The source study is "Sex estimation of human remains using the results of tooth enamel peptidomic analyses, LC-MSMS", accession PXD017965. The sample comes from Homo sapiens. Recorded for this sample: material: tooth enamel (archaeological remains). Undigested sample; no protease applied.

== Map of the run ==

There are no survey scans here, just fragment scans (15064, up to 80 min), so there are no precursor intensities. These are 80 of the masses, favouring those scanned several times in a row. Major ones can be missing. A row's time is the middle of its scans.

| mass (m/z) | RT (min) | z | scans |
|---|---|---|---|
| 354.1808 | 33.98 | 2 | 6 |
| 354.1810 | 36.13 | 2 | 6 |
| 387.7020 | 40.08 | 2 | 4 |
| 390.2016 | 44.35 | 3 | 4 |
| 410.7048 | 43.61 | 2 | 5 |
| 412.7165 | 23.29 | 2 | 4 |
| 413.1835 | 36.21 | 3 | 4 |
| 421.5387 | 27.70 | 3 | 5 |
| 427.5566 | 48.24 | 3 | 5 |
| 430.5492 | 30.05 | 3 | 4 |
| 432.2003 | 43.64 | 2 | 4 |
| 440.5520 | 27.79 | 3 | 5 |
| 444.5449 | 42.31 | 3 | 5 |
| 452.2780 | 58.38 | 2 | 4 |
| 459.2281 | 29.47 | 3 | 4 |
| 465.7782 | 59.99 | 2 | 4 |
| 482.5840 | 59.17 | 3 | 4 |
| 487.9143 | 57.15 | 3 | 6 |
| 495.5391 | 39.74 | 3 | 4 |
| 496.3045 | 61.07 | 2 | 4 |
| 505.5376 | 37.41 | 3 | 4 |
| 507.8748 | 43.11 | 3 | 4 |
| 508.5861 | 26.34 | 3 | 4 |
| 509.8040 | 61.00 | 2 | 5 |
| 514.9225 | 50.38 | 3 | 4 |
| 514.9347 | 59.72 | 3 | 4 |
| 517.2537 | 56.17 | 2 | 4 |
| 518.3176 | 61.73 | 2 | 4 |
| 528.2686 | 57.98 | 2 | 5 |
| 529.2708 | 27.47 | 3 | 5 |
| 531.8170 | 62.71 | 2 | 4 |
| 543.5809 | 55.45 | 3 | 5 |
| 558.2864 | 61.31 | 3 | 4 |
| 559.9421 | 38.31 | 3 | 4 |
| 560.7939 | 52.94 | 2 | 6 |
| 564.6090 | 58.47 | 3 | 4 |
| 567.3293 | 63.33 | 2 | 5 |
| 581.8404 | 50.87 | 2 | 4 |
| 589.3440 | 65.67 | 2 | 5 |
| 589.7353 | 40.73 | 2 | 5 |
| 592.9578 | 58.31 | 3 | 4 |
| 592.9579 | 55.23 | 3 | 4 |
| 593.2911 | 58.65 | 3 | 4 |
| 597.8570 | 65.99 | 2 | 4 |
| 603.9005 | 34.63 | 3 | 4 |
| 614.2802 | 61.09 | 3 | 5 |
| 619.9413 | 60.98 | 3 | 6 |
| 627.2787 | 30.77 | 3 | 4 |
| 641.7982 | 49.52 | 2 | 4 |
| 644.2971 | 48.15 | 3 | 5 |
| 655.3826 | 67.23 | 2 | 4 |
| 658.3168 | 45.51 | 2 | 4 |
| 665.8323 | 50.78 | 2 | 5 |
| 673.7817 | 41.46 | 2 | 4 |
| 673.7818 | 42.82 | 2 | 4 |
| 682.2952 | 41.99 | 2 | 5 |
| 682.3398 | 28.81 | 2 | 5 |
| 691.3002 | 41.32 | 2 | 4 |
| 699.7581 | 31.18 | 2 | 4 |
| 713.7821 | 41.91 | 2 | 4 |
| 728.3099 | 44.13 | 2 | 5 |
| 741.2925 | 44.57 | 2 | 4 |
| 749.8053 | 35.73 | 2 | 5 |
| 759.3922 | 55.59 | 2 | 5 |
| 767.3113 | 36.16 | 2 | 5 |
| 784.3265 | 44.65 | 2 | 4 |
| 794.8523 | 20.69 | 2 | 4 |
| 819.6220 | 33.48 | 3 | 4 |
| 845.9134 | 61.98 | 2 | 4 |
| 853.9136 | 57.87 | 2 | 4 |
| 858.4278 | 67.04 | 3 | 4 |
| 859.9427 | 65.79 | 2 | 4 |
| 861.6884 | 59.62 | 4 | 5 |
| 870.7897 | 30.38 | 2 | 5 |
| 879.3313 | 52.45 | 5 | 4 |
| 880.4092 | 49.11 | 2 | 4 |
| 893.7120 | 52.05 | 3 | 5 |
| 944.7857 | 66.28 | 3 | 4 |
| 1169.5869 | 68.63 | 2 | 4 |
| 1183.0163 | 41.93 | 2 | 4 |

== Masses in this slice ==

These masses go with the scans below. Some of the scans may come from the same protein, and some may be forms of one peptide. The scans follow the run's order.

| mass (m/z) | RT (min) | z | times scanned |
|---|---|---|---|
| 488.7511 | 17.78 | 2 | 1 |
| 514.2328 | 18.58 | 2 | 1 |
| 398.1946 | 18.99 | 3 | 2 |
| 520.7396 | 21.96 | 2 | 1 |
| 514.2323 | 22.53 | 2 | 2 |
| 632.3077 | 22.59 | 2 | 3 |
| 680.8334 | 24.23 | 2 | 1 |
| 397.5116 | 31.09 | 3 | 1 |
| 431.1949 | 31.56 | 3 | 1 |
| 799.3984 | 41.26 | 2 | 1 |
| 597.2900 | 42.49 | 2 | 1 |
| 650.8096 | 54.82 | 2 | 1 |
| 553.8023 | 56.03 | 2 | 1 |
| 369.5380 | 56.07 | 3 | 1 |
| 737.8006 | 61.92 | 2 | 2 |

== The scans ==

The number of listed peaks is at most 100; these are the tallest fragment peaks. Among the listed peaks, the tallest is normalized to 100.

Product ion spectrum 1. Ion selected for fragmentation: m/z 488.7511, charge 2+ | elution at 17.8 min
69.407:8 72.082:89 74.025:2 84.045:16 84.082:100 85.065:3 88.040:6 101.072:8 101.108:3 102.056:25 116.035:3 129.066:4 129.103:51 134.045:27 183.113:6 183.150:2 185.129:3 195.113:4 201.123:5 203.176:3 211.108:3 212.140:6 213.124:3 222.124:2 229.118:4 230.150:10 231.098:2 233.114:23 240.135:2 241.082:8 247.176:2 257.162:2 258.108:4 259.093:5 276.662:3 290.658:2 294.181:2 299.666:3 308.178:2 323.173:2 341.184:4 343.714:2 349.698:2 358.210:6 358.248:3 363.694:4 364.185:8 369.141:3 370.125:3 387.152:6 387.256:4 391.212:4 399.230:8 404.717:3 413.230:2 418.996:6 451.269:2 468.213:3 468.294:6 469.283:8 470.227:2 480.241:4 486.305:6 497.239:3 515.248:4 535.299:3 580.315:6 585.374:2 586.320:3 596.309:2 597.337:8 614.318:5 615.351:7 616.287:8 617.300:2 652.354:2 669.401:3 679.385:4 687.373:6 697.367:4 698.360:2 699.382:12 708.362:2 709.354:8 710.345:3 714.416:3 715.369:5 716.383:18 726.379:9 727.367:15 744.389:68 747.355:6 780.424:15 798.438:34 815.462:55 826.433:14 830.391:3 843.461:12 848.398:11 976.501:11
Fragment annotation: 72.082 -> imm V, 84.045 -> imm E-H2O, 84.082 -> imm K-NH3, 88.040 -> imm D, 101.072 -> imm Q, 101.108 -> a1, 102.056 -> imm E, 116.035 -> y1-H2O, 134.045 -> y1, 212.140 -> b2-H2O, 213.124 -> b2-NH3, 230.150 -> b2, 233.114 -> y2, 299.666 -> b5-NH3^2+, 308.178 -> b5^2+, 358.210 -> int TKQ, 358.248 -> b3, 363.694 -> b6-H2O^2+, 364.185 -> b6-NH3^2+, 369.141 -> int QEE-H2O, 387.152 -> int QEE, 413.230 -> b7-H2O^2+, 468.294 -> b4-H2O, 469.283 -> b4-NH3, 480.241 -> parent-NH3^2+, 486.305 -> b4, 515.248 -> int KQEE, 597.337 -> b5-H2O, 615.351 -> b5, 726.379 -> b6-H2O, 727.367 -> b6-NH3, 744.389 -> b6, 747.355 -> y6, 815.462 -> a7, 826.433 -> b7-NH3, 830.391 -> y7-H2O, 843.461 -> b7, 848.398 -> y7, 976.501 -> parent
Peptide call: KTKQEEVD, probability 99%

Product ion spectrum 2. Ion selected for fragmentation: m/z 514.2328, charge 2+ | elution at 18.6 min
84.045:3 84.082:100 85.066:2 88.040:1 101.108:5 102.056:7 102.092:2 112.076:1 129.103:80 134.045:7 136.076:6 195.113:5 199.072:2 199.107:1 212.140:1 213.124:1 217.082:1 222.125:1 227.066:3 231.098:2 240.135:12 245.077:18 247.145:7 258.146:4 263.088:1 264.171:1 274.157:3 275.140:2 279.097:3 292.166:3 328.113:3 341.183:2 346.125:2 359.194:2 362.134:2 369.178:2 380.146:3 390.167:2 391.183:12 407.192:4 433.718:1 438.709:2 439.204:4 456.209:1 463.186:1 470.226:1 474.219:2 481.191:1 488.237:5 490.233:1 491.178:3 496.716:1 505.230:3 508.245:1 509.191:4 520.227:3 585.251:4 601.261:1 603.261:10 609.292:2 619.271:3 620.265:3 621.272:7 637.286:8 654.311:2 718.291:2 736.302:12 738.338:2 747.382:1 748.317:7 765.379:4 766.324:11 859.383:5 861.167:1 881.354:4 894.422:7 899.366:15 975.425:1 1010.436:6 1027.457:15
Fragment annotation: 84.045 -> imm E-H2O, 84.082 -> imm K-NH3, 88.040 -> imm D, 101.108 -> a1, 102.056 -> imm E, 134.045 -> y1, 136.076 -> imm Y, 245.077 -> y2-H2O, 263.088 -> y2, 264.171 -> a2, 274.157 -> b2-H2O, 275.140 -> b2-NH3, 292.166 -> b2, 328.113 -> int DTE-H2O, 341.183 -> int TEK-H2O, 346.125 -> int DTE, 359.194 -> int TEK, 362.134 -> int YDT-H2O, 380.146 -> int YDT, 390.167 -> b3-NH3, 391.183 -> y3, 407.192 -> b3, 438.709 -> b7-H2O^2+, 439.204 -> b7-NH3^2+, 474.219 -> int DTEK, 488.237 -> int TEKE, 490.233 -> b4-H2O, 505.230 -> parent-H2O^2+, 508.245 -> b4, 509.191 -> int YDTE, 520.227 -> y4, 603.261 -> y5-H2O, 609.292 -> a5, 619.271 -> b5-H2O, 620.265 -> b5-NH3, 621.272 -> y5, 637.286 -> b5, 718.291 -> y6-H2O, 736.302 -> y6, 765.379 -> b6, 881.354 -> y7-H2O, 894.422 -> b7, 899.366 -> y7, 1027.457 -> parent
Peptide call: KYDTEKED, probability 99%

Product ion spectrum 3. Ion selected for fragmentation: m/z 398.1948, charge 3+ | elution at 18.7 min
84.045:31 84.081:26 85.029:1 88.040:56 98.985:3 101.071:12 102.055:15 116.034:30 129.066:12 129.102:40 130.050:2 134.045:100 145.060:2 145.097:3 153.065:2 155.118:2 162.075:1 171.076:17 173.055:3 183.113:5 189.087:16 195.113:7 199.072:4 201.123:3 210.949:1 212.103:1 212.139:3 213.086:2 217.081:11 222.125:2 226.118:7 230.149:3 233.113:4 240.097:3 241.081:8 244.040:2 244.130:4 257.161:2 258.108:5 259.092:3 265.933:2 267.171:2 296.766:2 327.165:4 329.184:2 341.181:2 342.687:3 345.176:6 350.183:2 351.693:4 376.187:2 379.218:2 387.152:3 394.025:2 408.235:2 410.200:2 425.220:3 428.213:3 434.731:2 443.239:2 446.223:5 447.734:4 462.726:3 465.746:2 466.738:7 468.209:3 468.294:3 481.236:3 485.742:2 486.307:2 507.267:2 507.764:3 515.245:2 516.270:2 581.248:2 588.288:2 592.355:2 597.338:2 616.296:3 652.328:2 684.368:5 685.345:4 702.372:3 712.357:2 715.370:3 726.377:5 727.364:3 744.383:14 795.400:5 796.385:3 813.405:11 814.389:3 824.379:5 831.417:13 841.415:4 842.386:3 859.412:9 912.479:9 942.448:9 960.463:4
Against scan 1, the neutral mass is about 216.07 Da heavier. Recurring here: scan 1's y1 and y2. Shifted by that mass: scan 1's b2 to 446.223 (b4 here), b4 to 702.372 (b6 here), b5 to 831.417 (b7 here), b6 to 960.463 (b8 here).
Fragment annotation: 84.045 -> imm E-H2O, 84.081 -> imm K-NH3, 88.040 -> imm D, 101.071 -> imm Q, 102.055 -> imm E, 116.034 -> y1-H2O, 134.045 -> y1, 189.087 -> a2, 199.072 -> b2-H2O, 217.081 -> b2, 233.113 -> y2, 327.165 -> b3-H2O, 342.687 -> b6-H2O^2+, 345.176 -> b3, 351.693 -> b6^2+, 387.152 -> int QEE, 428.213 -> b4-H2O, 446.223 -> b4, 515.245 -> int KQEE, 684.368 -> b6-H2O, 685.345 -> b6-NH3, 702.372 -> b6, 813.405 -> b7-H2O, 814.389 -> b7-NH3, 831.417 -> b7, 942.448 -> b8-H2O, 960.463 -> b8
Peptide call: TDKTKQEEVD, probability 99%

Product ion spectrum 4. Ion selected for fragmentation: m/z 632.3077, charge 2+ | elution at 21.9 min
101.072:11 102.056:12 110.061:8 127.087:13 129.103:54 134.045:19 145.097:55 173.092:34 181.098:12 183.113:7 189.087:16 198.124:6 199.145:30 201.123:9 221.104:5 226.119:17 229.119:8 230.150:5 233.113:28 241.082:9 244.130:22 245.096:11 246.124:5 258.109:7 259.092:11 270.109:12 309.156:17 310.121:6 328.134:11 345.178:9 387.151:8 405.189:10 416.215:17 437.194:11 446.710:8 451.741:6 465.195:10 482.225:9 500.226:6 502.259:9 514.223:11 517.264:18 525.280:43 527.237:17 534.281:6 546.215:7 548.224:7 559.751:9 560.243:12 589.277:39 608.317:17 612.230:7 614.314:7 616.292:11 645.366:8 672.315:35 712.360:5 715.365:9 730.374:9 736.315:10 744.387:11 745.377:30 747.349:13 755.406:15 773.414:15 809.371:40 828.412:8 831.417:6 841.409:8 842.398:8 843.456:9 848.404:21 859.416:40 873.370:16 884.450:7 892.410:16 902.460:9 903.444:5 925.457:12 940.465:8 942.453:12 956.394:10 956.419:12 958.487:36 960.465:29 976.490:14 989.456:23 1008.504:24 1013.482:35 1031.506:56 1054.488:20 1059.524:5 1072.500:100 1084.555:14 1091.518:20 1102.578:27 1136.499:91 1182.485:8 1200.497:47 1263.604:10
Compared with scan 3, the neutral mass is about 71.04 Da heavier. The peaks in common include that scan's y1 and y2. Moved by the same mass: that scan's b3 to 416.215 (b4 here), b4 to 517.264 (b5 here), b6 to 773.414 (b7 here), b7 to 902.460 (b8 here), b8 to 1031.506 (b9 here).
Fragment annotation: 101.072 -> imm Q, 102.056 -> imm E, 134.045 -> y1, 145.097 -> a2, 173.092 -> b2, 233.113 -> y2, 270.109 -> b3-H2O, 345.178 -> int TDK, 387.151 -> int QEE, 416.215 -> b4, 451.741 -> b8^2+, 517.264 -> b5, 645.366 -> b6, 747.349 -> y6, 755.406 -> b7-H2O, 773.414 -> b7, 848.404 -> y7, 884.450 -> b8-H2O, 902.460 -> b8, 958.487 -> y8-H2O, 976.490 -> y8, 1013.482 -> b9-H2O, 1031.506 -> b9, 1091.518 -> y9, 1263.604 -> parent
Peptide call: ATDKTKQEEVD, probability 99%

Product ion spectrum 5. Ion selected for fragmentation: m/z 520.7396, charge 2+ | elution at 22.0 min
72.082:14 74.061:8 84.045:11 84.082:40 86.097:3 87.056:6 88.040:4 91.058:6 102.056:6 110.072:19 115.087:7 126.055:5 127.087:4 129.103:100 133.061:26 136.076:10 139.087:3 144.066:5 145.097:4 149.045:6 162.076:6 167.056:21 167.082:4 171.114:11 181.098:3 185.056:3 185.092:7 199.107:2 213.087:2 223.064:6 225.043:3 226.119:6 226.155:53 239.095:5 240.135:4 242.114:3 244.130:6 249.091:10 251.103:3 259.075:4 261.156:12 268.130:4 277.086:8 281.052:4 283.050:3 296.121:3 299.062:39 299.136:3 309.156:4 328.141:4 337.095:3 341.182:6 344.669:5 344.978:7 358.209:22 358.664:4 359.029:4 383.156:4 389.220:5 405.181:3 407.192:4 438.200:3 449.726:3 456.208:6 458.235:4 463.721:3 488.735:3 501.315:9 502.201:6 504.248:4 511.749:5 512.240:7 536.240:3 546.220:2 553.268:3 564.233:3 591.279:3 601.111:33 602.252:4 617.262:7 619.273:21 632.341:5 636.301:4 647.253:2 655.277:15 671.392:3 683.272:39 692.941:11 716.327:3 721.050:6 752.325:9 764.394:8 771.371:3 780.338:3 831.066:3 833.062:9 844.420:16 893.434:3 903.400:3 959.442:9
Fragment annotation: 84.045 -> imm E-H2O, 84.082 -> imm K-NH3, 87.056 -> imm N, 88.040 -> imm D, 102.056 -> imm E, 133.061 -> y1, 136.076 -> imm Y, 213.087 -> b2-CH4SO, 244.130 -> y2-NH3, 249.091 -> a2, 259.075 -> b2-H2O, 261.156 -> y2, 277.086 -> b2, 341.182 -> y3-NH3, 358.209 -> y3, 389.220 -> int YPK, 405.181 -> b3, 407.192 -> int KDY, 456.208 -> b4-CH4SO, 502.201 -> b4-H2O, 504.248 -> y4-NH3, 536.240 -> int EKDY, 619.273 -> y5-NH3, 636.301 -> y5, 655.277 -> a5, 683.272 -> b5, 716.327 -> b6-CH4SO, 764.394 -> y6, 844.420 -> b7-CH4SO, 893.434 -> y7
Peptide call: M[Oxidation]EKDYPKN, probability 99%

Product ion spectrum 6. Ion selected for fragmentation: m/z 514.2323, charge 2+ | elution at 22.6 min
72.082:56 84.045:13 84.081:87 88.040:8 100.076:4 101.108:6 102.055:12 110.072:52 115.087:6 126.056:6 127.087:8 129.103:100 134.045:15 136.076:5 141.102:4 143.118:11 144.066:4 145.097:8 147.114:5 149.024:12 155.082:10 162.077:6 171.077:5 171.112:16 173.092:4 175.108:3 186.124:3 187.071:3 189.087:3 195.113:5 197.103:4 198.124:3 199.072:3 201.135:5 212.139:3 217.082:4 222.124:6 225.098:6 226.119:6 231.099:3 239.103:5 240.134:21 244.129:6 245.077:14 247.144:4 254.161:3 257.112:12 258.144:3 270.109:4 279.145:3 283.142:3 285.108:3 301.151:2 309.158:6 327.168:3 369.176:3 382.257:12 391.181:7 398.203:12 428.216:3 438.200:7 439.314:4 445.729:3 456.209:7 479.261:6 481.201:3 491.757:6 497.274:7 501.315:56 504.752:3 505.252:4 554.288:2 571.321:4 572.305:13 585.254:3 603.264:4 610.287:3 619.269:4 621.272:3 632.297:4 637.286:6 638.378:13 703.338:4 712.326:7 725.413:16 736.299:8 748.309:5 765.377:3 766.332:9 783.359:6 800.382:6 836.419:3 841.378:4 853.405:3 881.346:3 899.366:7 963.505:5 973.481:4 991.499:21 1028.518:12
Same precursor as scan 2, but 4 min later. Recurring here: that scan's b5, b6, y1, y3, y5, y6 and y7.
Fragment annotation: 84.045 -> imm E-H2O, 84.081 -> imm K-NH3, 88.040 -> imm D, 101.108 -> a1, 102.055 -> imm E, 134.045 -> y1, 136.076 -> imm Y, 245.077 -> y2-H2O, 391.181 -> y3, 603.264 -> y5-H2O, 619.269 -> b5-H2O, 621.272 -> y5, 637.286 -> b5, 736.299 -> y6, 765.377 -> b6, 881.346 -> y7-H2O, 899.366 -> y7
Peptide call: KYDTEKED, probability 90%

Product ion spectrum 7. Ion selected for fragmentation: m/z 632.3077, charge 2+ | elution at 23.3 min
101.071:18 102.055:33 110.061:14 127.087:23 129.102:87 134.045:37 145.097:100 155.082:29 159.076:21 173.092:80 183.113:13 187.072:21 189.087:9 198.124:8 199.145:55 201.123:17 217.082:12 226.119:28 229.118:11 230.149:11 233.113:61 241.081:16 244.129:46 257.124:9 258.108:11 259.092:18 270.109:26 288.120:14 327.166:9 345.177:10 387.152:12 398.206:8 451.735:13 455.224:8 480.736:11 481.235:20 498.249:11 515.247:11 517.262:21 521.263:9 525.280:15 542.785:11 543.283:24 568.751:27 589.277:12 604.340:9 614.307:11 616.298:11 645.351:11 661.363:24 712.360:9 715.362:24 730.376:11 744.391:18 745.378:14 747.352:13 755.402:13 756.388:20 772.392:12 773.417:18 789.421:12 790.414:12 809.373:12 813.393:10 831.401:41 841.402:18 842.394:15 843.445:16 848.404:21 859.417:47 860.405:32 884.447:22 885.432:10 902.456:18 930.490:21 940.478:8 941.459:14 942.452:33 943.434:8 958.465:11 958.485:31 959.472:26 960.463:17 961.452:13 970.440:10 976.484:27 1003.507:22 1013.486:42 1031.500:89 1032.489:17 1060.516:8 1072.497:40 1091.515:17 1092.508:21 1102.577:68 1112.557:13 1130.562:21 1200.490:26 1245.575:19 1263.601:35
Same precursor as scan 4. Shared peaks include that scan's b8^2+, b9, y1, y2, y6, y7, y8 and y9.
Fragment annotation: 101.071 -> imm Q, 102.055 -> imm E, 134.045 -> y1, 145.097 -> a2, 155.082 -> b2-H2O, 173.092 -> b2, 233.113 -> y2, 270.109 -> b3-H2O, 288.120 -> b3, 327.166 -> int TDK-H2O, 345.177 -> int TDK, 387.152 -> int QEE, 398.206 -> b4-H2O, 451.735 -> b8^2+, 515.247 -> int KQEE, 517.262 -> b5, 645.351 -> b6, 747.352 -> y6, 755.402 -> b7-H2O, 756.388 -> b7-NH3, 773.417 -> b7, 848.404 -> y7, 884.447 -> b8-H2O, 885.432 -> b8-NH3, 902.456 -> b8, 958.485 -> y8-H2O, 959.472 -> y8-NH3, 976.484 -> y8, 1003.507 -> a9, 1013.486 -> b9-H2O, 1031.500 -> b9, 1091.515 -> y9, 1102.577 -> a10, 1112.557 -> b10-H2O, 1130.562 -> b10, 1263.601 -> parent
Peptide call: ATDKTKQEEVD, probability 99%

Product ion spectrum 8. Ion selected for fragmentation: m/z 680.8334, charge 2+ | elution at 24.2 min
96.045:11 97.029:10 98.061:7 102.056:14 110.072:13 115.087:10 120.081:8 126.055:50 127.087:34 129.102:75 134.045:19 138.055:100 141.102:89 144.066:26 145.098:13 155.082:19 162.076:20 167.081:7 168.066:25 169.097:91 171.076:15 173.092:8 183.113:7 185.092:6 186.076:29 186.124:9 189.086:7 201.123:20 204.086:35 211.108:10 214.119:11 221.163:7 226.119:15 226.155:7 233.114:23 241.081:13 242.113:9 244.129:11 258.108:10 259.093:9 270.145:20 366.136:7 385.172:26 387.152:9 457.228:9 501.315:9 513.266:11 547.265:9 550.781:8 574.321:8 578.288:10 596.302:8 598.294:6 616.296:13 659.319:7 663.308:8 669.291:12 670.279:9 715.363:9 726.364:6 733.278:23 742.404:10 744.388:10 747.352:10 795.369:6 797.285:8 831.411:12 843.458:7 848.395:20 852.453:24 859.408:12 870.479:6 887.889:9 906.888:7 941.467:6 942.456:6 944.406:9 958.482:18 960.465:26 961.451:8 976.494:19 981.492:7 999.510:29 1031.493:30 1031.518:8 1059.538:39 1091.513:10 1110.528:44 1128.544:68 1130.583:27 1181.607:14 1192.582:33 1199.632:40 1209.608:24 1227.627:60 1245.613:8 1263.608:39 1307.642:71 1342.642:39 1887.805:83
Against scan 4, the neutral mass is about 97.05 Da heavier. Recurring here: that scan's y1, y2, y6, y7, y8 and y9. Moved by the same mass: that scan's b2 to 270.145 (b3 here), b4 to 513.266 (b5 here), b6 to 742.404 (b7 here), b8 to 999.510 (b9 here), b9 to 1128.544 (b10 here).
Fragment annotation: 102.056 -> imm E, 134.045 -> y1, 141.102 -> a2, 169.097 -> b2, 233.114 -> y2, 270.145 -> b3, 385.172 -> b4, 387.152 -> int QEE, 513.266 -> b5, 596.302 -> b6-H2O, 742.404 -> b7, 747.352 -> y6, 848.395 -> y7, 852.453 -> b8-H2O, 958.482 -> y8-H2O, 976.494 -> y8, 981.492 -> b9-H2O, 999.510 -> b9, 1091.513 -> y9, 1128.544 -> b10, 1192.582 -> y10, 1199.632 -> a11, 1209.608 -> b11-H2O, 1227.627 -> b11, 1263.608 -> y11
Peptide call: PATDKTKQEEVD, probability 99%

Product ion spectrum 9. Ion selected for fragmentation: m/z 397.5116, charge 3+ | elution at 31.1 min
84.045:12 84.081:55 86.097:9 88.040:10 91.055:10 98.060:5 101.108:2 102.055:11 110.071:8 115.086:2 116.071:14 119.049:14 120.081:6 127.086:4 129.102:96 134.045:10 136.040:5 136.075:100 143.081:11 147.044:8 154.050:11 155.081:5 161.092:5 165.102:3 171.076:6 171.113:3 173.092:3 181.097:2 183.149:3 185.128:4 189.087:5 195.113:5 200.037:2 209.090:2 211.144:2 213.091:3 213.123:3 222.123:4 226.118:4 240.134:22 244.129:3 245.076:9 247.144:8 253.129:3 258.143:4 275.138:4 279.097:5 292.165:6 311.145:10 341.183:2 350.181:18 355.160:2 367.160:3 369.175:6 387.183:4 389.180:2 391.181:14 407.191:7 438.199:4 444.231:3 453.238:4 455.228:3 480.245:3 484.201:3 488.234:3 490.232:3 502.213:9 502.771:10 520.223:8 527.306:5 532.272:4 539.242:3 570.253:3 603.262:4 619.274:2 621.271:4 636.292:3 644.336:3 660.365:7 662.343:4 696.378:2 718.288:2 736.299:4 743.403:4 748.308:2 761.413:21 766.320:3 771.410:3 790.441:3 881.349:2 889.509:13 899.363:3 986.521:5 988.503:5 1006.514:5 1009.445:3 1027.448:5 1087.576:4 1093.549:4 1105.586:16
Compared with scan 2, the neutral mass is about 163.06 Da heavier. Recurring here: that scan's y1, y3, y4, y5, y6 and y7. Shifted by that mass: that scan's b2 to 455.228 (b3 here), b3 to 570.253 (b4 here).
Fragment annotation: 84.045 -> imm E-H2O, 84.081 -> imm K-NH3, 88.040 -> imm D, 101.108 -> imm K, 102.055 -> imm E, 134.045 -> y1, 136.075 -> imm Y, 245.076 -> y2-H2O, 275.138 -> b2-NH3, 292.165 -> b2, 369.175 -> int EKE-H2O, 387.183 -> int EKE, 391.181 -> y3, 407.191 -> int KYD, 438.199 -> b3-NH3, 455.228 -> b3, 488.234 -> int TEKE, 502.213 -> y4-H2O, 520.223 -> y4, 570.253 -> b4, 603.262 -> y5-H2O, 621.271 -> y5, 718.288 -> y6-H2O, 736.299 -> y6, 881.349 -> y7-H2O, 899.363 -> y7, 1009.445 -> y8-H2O, 1027.448 -> y8
Peptide call: YKYDTEKED, probability 99%

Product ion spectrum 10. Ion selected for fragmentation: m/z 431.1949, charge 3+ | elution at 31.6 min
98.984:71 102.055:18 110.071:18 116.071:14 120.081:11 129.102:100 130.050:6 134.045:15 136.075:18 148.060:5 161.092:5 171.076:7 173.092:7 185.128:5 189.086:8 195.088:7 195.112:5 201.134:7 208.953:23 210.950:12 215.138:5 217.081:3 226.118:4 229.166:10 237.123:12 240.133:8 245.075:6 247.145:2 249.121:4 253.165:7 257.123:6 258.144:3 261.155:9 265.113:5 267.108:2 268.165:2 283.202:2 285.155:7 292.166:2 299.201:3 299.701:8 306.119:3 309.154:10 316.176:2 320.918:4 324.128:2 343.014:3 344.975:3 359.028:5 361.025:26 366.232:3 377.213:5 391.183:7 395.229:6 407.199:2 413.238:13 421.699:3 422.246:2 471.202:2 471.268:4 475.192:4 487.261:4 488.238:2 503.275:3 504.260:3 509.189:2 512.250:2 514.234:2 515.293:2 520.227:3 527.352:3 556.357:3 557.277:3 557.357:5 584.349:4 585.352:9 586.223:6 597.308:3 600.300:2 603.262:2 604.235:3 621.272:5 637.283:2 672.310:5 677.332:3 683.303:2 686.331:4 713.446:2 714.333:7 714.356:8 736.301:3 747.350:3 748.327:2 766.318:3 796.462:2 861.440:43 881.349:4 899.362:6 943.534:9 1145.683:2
Compared with scan 9, this peptide measures about 101.05 Da heavier. The peaks in common include scan 9's y1, y3, y4, y5, y6 and y7.
Fragment annotation: 102.055 -> imm E, 134.045 -> y1, 136.075 -> imm Y, 237.123 -> a2, 245.075 -> y2-H2O, 391.183 -> y3, 514.234 -> y8^2+, 520.227 -> y4, 603.262 -> y5-H2O, 621.272 -> y5, 736.301 -> y6, 881.349 -> y7-H2O, 899.362 -> y7
Peptide call: TYKYDTEKED, probability 90%

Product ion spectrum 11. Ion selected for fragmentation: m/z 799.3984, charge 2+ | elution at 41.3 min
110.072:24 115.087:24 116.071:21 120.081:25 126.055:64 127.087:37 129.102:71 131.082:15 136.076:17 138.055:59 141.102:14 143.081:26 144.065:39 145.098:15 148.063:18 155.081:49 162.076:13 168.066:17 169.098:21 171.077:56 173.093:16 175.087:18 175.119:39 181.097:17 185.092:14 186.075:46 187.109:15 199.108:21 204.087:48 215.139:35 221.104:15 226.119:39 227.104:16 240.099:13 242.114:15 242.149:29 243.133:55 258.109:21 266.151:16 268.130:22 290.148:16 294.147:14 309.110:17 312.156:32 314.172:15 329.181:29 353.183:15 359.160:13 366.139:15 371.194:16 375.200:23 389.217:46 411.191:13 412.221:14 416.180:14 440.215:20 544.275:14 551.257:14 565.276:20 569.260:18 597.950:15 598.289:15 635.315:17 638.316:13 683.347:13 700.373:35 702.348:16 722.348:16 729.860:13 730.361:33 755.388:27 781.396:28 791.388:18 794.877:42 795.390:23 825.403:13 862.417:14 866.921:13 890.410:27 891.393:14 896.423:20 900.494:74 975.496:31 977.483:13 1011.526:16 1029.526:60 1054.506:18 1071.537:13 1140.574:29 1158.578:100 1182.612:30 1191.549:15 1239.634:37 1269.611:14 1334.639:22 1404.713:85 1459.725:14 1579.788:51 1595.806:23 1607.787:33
Fragment annotation: 171.077 -> a2, 226.119 -> int GPA, 294.147 -> b3-H2O, 312.156 -> b3, 329.181 -> int SLQ, 353.183 -> int LQE-H2O, 359.160 -> y4, 371.194 -> int LQE, 412.221 -> a4, 416.180 -> y5, 440.215 -> b4, 544.275 -> y6, 551.257 -> b5-H2O, 569.260 -> b5, 635.315 -> y12-NH3^2+, 683.347 -> y7-NH3, 700.373 -> y7, 900.494 -> y9, 1011.526 -> y10-H2O, 1029.526 -> y10, 1054.506 -> b9, 1140.574 -> y11-H2O, 1158.578 -> y11, 1182.612 -> b10, 1239.634 -> b11, 1269.611 -> y12-NH3
Peptide call: [Gln->pyro-Glu]-QSLQEETVRKGPAGD, probability 98%

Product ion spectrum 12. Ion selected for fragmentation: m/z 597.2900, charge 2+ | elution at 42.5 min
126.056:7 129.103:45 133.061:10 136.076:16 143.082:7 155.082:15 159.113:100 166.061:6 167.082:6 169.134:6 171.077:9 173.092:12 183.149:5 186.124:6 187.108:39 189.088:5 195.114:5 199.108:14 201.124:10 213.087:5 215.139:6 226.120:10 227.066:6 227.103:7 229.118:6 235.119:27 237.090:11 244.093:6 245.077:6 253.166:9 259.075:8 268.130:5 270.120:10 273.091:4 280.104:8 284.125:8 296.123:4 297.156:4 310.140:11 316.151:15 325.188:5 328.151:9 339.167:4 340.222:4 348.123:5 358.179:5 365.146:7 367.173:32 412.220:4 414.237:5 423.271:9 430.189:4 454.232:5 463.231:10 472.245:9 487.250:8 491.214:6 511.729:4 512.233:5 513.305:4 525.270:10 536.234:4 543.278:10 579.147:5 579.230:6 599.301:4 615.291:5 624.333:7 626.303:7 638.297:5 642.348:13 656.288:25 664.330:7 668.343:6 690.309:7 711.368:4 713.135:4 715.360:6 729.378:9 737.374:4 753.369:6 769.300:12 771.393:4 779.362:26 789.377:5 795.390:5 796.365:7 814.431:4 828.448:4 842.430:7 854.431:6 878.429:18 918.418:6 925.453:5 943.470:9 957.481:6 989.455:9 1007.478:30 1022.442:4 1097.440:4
Fragment annotation: 159.113 -> a2, 173.092 -> y2-CH4SO, 187.108 -> b2, 237.090 -> y2, 316.151 -> b3, 348.123 -> y3-H2O, 414.237 -> int VDKA, 512.233 -> b5-H2O, 536.234 -> y5, 664.330 -> y6, 711.368 -> b7-H2O, 715.360 -> y7-CH4SO, 729.378 -> b7, 779.362 -> y7, 814.431 -> y8-CH4SO, 828.448 -> b8, 878.429 -> y8, 943.470 -> y9-CH4SO, 957.481 -> b9, 989.455 -> y9-H2O, 1007.478 -> y9
Peptide call: SVEVDKAVEM[Oxidation]A, probability 99%

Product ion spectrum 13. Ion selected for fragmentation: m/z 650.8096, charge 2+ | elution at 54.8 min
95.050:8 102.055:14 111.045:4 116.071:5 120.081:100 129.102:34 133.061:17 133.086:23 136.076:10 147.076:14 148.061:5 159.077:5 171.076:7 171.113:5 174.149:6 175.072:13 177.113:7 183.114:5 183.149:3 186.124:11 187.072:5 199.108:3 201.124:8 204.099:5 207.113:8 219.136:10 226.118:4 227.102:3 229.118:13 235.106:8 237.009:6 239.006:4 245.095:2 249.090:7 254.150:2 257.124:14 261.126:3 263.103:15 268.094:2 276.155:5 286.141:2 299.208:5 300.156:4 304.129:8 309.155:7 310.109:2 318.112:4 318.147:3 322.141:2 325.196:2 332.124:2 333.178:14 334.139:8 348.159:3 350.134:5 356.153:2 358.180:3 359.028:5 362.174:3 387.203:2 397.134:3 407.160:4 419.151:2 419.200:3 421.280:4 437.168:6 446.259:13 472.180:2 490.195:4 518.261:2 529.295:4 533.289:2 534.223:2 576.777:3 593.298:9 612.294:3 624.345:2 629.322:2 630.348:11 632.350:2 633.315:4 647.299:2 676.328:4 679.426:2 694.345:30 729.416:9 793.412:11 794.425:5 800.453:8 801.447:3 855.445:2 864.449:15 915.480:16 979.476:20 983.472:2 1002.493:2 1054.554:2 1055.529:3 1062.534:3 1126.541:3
Fragment annotation: 102.055 -> imm E, 120.081 -> imm F, 147.076 -> a2, 148.061 -> y1, 175.072 -> b2, 276.155 -> y2, 286.141 -> int DAV, 299.208 -> int LGK, 304.129 -> b3-H2O, 318.147 -> int M[Oxidation]LG, 322.141 -> b3, 332.124 -> int SFD-H2O, 333.178 -> y3, 334.139 -> int FDA, 348.159 -> int VTM[Oxidation], 350.134 -> int SFD, 362.174 -> int TM[Oxidation]L, 419.151 -> b4-H2O, 437.168 -> b4, 446.259 -> y4, 490.195 -> b5-H2O, 529.295 -> y5-CH4SO, 593.298 -> y5, 630.348 -> y6-CH4SO, 676.328 -> y6-H2O, 694.345 -> y6, 729.416 -> y7-CH4SO, 793.412 -> y7, 800.453 -> y8-CH4SO, 864.449 -> y8, 915.480 -> y9-CH4SO, 979.476 -> y9, 1126.541 -> y10
Peptide call: SSFDAVTM[Oxidation]LGKE, probability 99%

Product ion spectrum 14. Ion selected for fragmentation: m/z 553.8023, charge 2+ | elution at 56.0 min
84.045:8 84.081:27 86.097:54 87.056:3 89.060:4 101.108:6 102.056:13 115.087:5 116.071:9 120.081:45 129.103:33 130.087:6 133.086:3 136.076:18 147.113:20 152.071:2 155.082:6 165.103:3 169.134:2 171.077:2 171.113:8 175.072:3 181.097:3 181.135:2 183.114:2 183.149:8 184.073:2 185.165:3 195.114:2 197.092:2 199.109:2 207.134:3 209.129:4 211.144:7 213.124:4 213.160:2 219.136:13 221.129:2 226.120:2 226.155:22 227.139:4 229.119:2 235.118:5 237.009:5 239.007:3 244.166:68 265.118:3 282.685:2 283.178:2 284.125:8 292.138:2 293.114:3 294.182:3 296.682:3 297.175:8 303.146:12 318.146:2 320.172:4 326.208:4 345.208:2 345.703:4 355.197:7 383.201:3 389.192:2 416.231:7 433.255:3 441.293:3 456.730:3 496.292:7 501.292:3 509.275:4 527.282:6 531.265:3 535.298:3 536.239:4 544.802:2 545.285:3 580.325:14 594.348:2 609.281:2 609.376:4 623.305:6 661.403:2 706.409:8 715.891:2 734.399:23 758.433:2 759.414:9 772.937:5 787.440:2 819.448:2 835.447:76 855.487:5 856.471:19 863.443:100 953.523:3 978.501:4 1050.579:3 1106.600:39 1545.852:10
Fragment annotation: 84.045 -> imm E-H2O, 84.081 -> imm K-NH3, 86.097 -> imm L/I, 101.108 -> imm K, 102.056 -> imm E, 120.081 -> imm F, 129.103 -> y1-H2O, 130.087 -> y1-NH3, 136.076 -> imm Y, 147.113 -> y1, 155.082 -> int PG, 226.155 -> y2-H2O, 227.139 -> y2-NH3, 244.166 -> y2, 284.125 -> int PGE, 303.146 -> b2-NH3, 320.172 -> b2, 355.197 -> y3-H2O, 416.231 -> b3-NH3, 433.255 -> b3, 509.275 -> y5-H2O, 527.282 -> y5, 544.802 -> parent-H2O^2+, 545.285 -> parent-NH3^2+, 580.325 -> b4, 706.409 -> a6, 734.399 -> b6, 787.440 -> y7, 835.447 -> a7, 863.443 -> b7, 1106.600 -> parent
Peptide call: YRLFPGEPK, probability 99%

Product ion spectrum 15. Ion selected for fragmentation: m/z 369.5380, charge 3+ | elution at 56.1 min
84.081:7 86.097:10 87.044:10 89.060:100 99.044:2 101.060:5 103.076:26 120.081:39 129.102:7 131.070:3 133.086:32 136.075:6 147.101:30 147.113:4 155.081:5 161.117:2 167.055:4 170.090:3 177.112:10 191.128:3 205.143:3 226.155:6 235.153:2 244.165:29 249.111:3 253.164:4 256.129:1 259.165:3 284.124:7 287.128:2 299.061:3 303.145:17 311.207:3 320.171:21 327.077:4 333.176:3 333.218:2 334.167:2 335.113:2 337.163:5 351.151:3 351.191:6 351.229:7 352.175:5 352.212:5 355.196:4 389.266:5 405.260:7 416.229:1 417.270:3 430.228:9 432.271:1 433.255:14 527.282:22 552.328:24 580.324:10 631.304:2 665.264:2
Same neutral mass as scan 14, at another charge and at about the same time. Recurring here: that scan's b2, b3, b4, y1, y2 and y5.
Fragment annotation: 84.081 -> imm K-NH3, 86.097 -> imm L/I, 120.081 -> imm F, 129.102 -> y1-H2O, 136.075 -> imm Y, 147.113 -> y1, 226.155 -> y2-H2O, 244.165 -> y2, 284.124 -> int PGE, 303.145 -> b2-NH3, 320.171 -> b2, 355.196 -> y3-H2O, 405.260 -> a3, 416.229 -> b3-NH3, 430.228 -> y4, 433.255 -> b3, 527.282 -> y5, 552.328 -> a4, 580.324 -> b4
Peptide call: YRLFPGEPK, probability 99%

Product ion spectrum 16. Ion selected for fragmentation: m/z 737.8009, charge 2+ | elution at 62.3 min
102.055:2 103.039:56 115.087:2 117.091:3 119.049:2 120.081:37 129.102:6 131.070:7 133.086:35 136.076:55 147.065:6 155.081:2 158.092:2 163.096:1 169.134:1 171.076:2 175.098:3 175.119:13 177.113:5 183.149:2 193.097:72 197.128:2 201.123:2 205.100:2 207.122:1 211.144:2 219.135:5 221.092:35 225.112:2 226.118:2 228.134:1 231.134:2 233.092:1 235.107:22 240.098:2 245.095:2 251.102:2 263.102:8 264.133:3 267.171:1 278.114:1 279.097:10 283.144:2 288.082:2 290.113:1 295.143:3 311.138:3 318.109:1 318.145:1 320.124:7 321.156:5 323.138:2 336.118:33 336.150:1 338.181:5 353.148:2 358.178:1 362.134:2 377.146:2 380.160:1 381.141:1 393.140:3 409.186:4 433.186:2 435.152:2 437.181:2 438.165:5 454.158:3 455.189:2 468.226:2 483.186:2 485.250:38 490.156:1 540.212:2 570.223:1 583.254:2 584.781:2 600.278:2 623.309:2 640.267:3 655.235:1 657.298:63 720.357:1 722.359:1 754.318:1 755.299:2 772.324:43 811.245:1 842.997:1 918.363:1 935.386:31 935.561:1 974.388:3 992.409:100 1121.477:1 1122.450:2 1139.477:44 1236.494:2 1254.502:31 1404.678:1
Fragment annotation: 120.081 -> imm F, 136.076 -> imm Y, 158.092 -> y1-NH3, 175.119 -> y1, 193.097 -> a2, 221.092 -> b2, 235.107 -> int DF-CO, 251.102 -> int YD-CO, 263.102 -> int DF, 279.097 -> int YD, 283.144 -> int FY-CO, 288.082 -> int DGD, 311.138 -> int FY, 318.109 -> b3-H2O, 320.124 -> int DFG, 321.156 -> y2-NH3, 336.118 -> b3, 338.181 -> y2, 393.140 -> int GYDG, 435.152 -> int DGDF, 455.189 -> a4, 468.226 -> y3-NH3, 483.186 -> b4, 485.250 -> y3, 540.212 -> b5, 583.254 -> y4-NH3, 600.278 -> y4, 640.267 -> y5-NH3, 657.298 -> y5, 754.318 -> y6-H2O, 755.299 -> y6-NH3, 772.324 -> y6, 918.363 -> y7-NH3, 935.386 -> y7, 992.409 -> y8, 1121.477 -> y9-H2O, 1122.450 -> y9-NH3, 1139.477 -> y9, 1236.494 -> y10-H2O, 1254.502 -> y10
Peptide call: GYDFGYDGDFYR, probability 99%

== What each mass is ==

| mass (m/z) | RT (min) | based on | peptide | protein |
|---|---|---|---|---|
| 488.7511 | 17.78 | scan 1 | KTKQEEVD | AMELY |
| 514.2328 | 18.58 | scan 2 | KYDTEKED | MMP20 |
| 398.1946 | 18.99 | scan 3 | TDKTKQEEVD | AMELY |
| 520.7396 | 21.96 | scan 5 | M[Oxidation]EKDYPKN | MMP20 |
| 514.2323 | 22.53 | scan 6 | KYDTEKED | MMP20 |
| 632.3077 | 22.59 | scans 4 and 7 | ATDKTKQEEVD | AMELY |
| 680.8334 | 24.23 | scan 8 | PATDKTKQEEVD | AMELY |
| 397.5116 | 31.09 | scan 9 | YKYDTEKED | MMP20 |
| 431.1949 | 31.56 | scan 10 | TYKYDTEKED | MMP20 |
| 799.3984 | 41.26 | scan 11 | [Gln->pyro-Glu]-QSLQEETVRKGPAGD | COL1A2 |
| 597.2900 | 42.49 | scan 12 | SVEVDKAVEM[Oxidation]A | MMP20 |
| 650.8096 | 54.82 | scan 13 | SSFDAVTM[Oxidation]LGKE | MMP20 |
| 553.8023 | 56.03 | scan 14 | YRLFPGEPK | MMP20 |
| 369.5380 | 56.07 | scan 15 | YRLFPGEPK | MMP20 |
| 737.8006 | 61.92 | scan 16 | GYDFGYDGDFYR | COL1A2 |

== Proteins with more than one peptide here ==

- Scans 1, 3, 4, 7 and 8: 4 peptides of Amelogenin, Y isoform (AMELY, Q99218). These scans cover residues 195-206 of its 206 residues.
- Scans 2, 5, 6, 9, 10, 12, 13, 14 and 15: 7 peptides of Matrix metalloproteinase-20 (MMP20, O60882). These scans cover residues 108-116, 135-145, 300-311, 424-431 and 461-470 of its 483 residues.
- Scans 11 and 16: 2 peptides of Collagen alpha-2(I) chain (COL1A2, P08123). These scans cover residues 23-37 and 1107-1118 of its 1366 residues.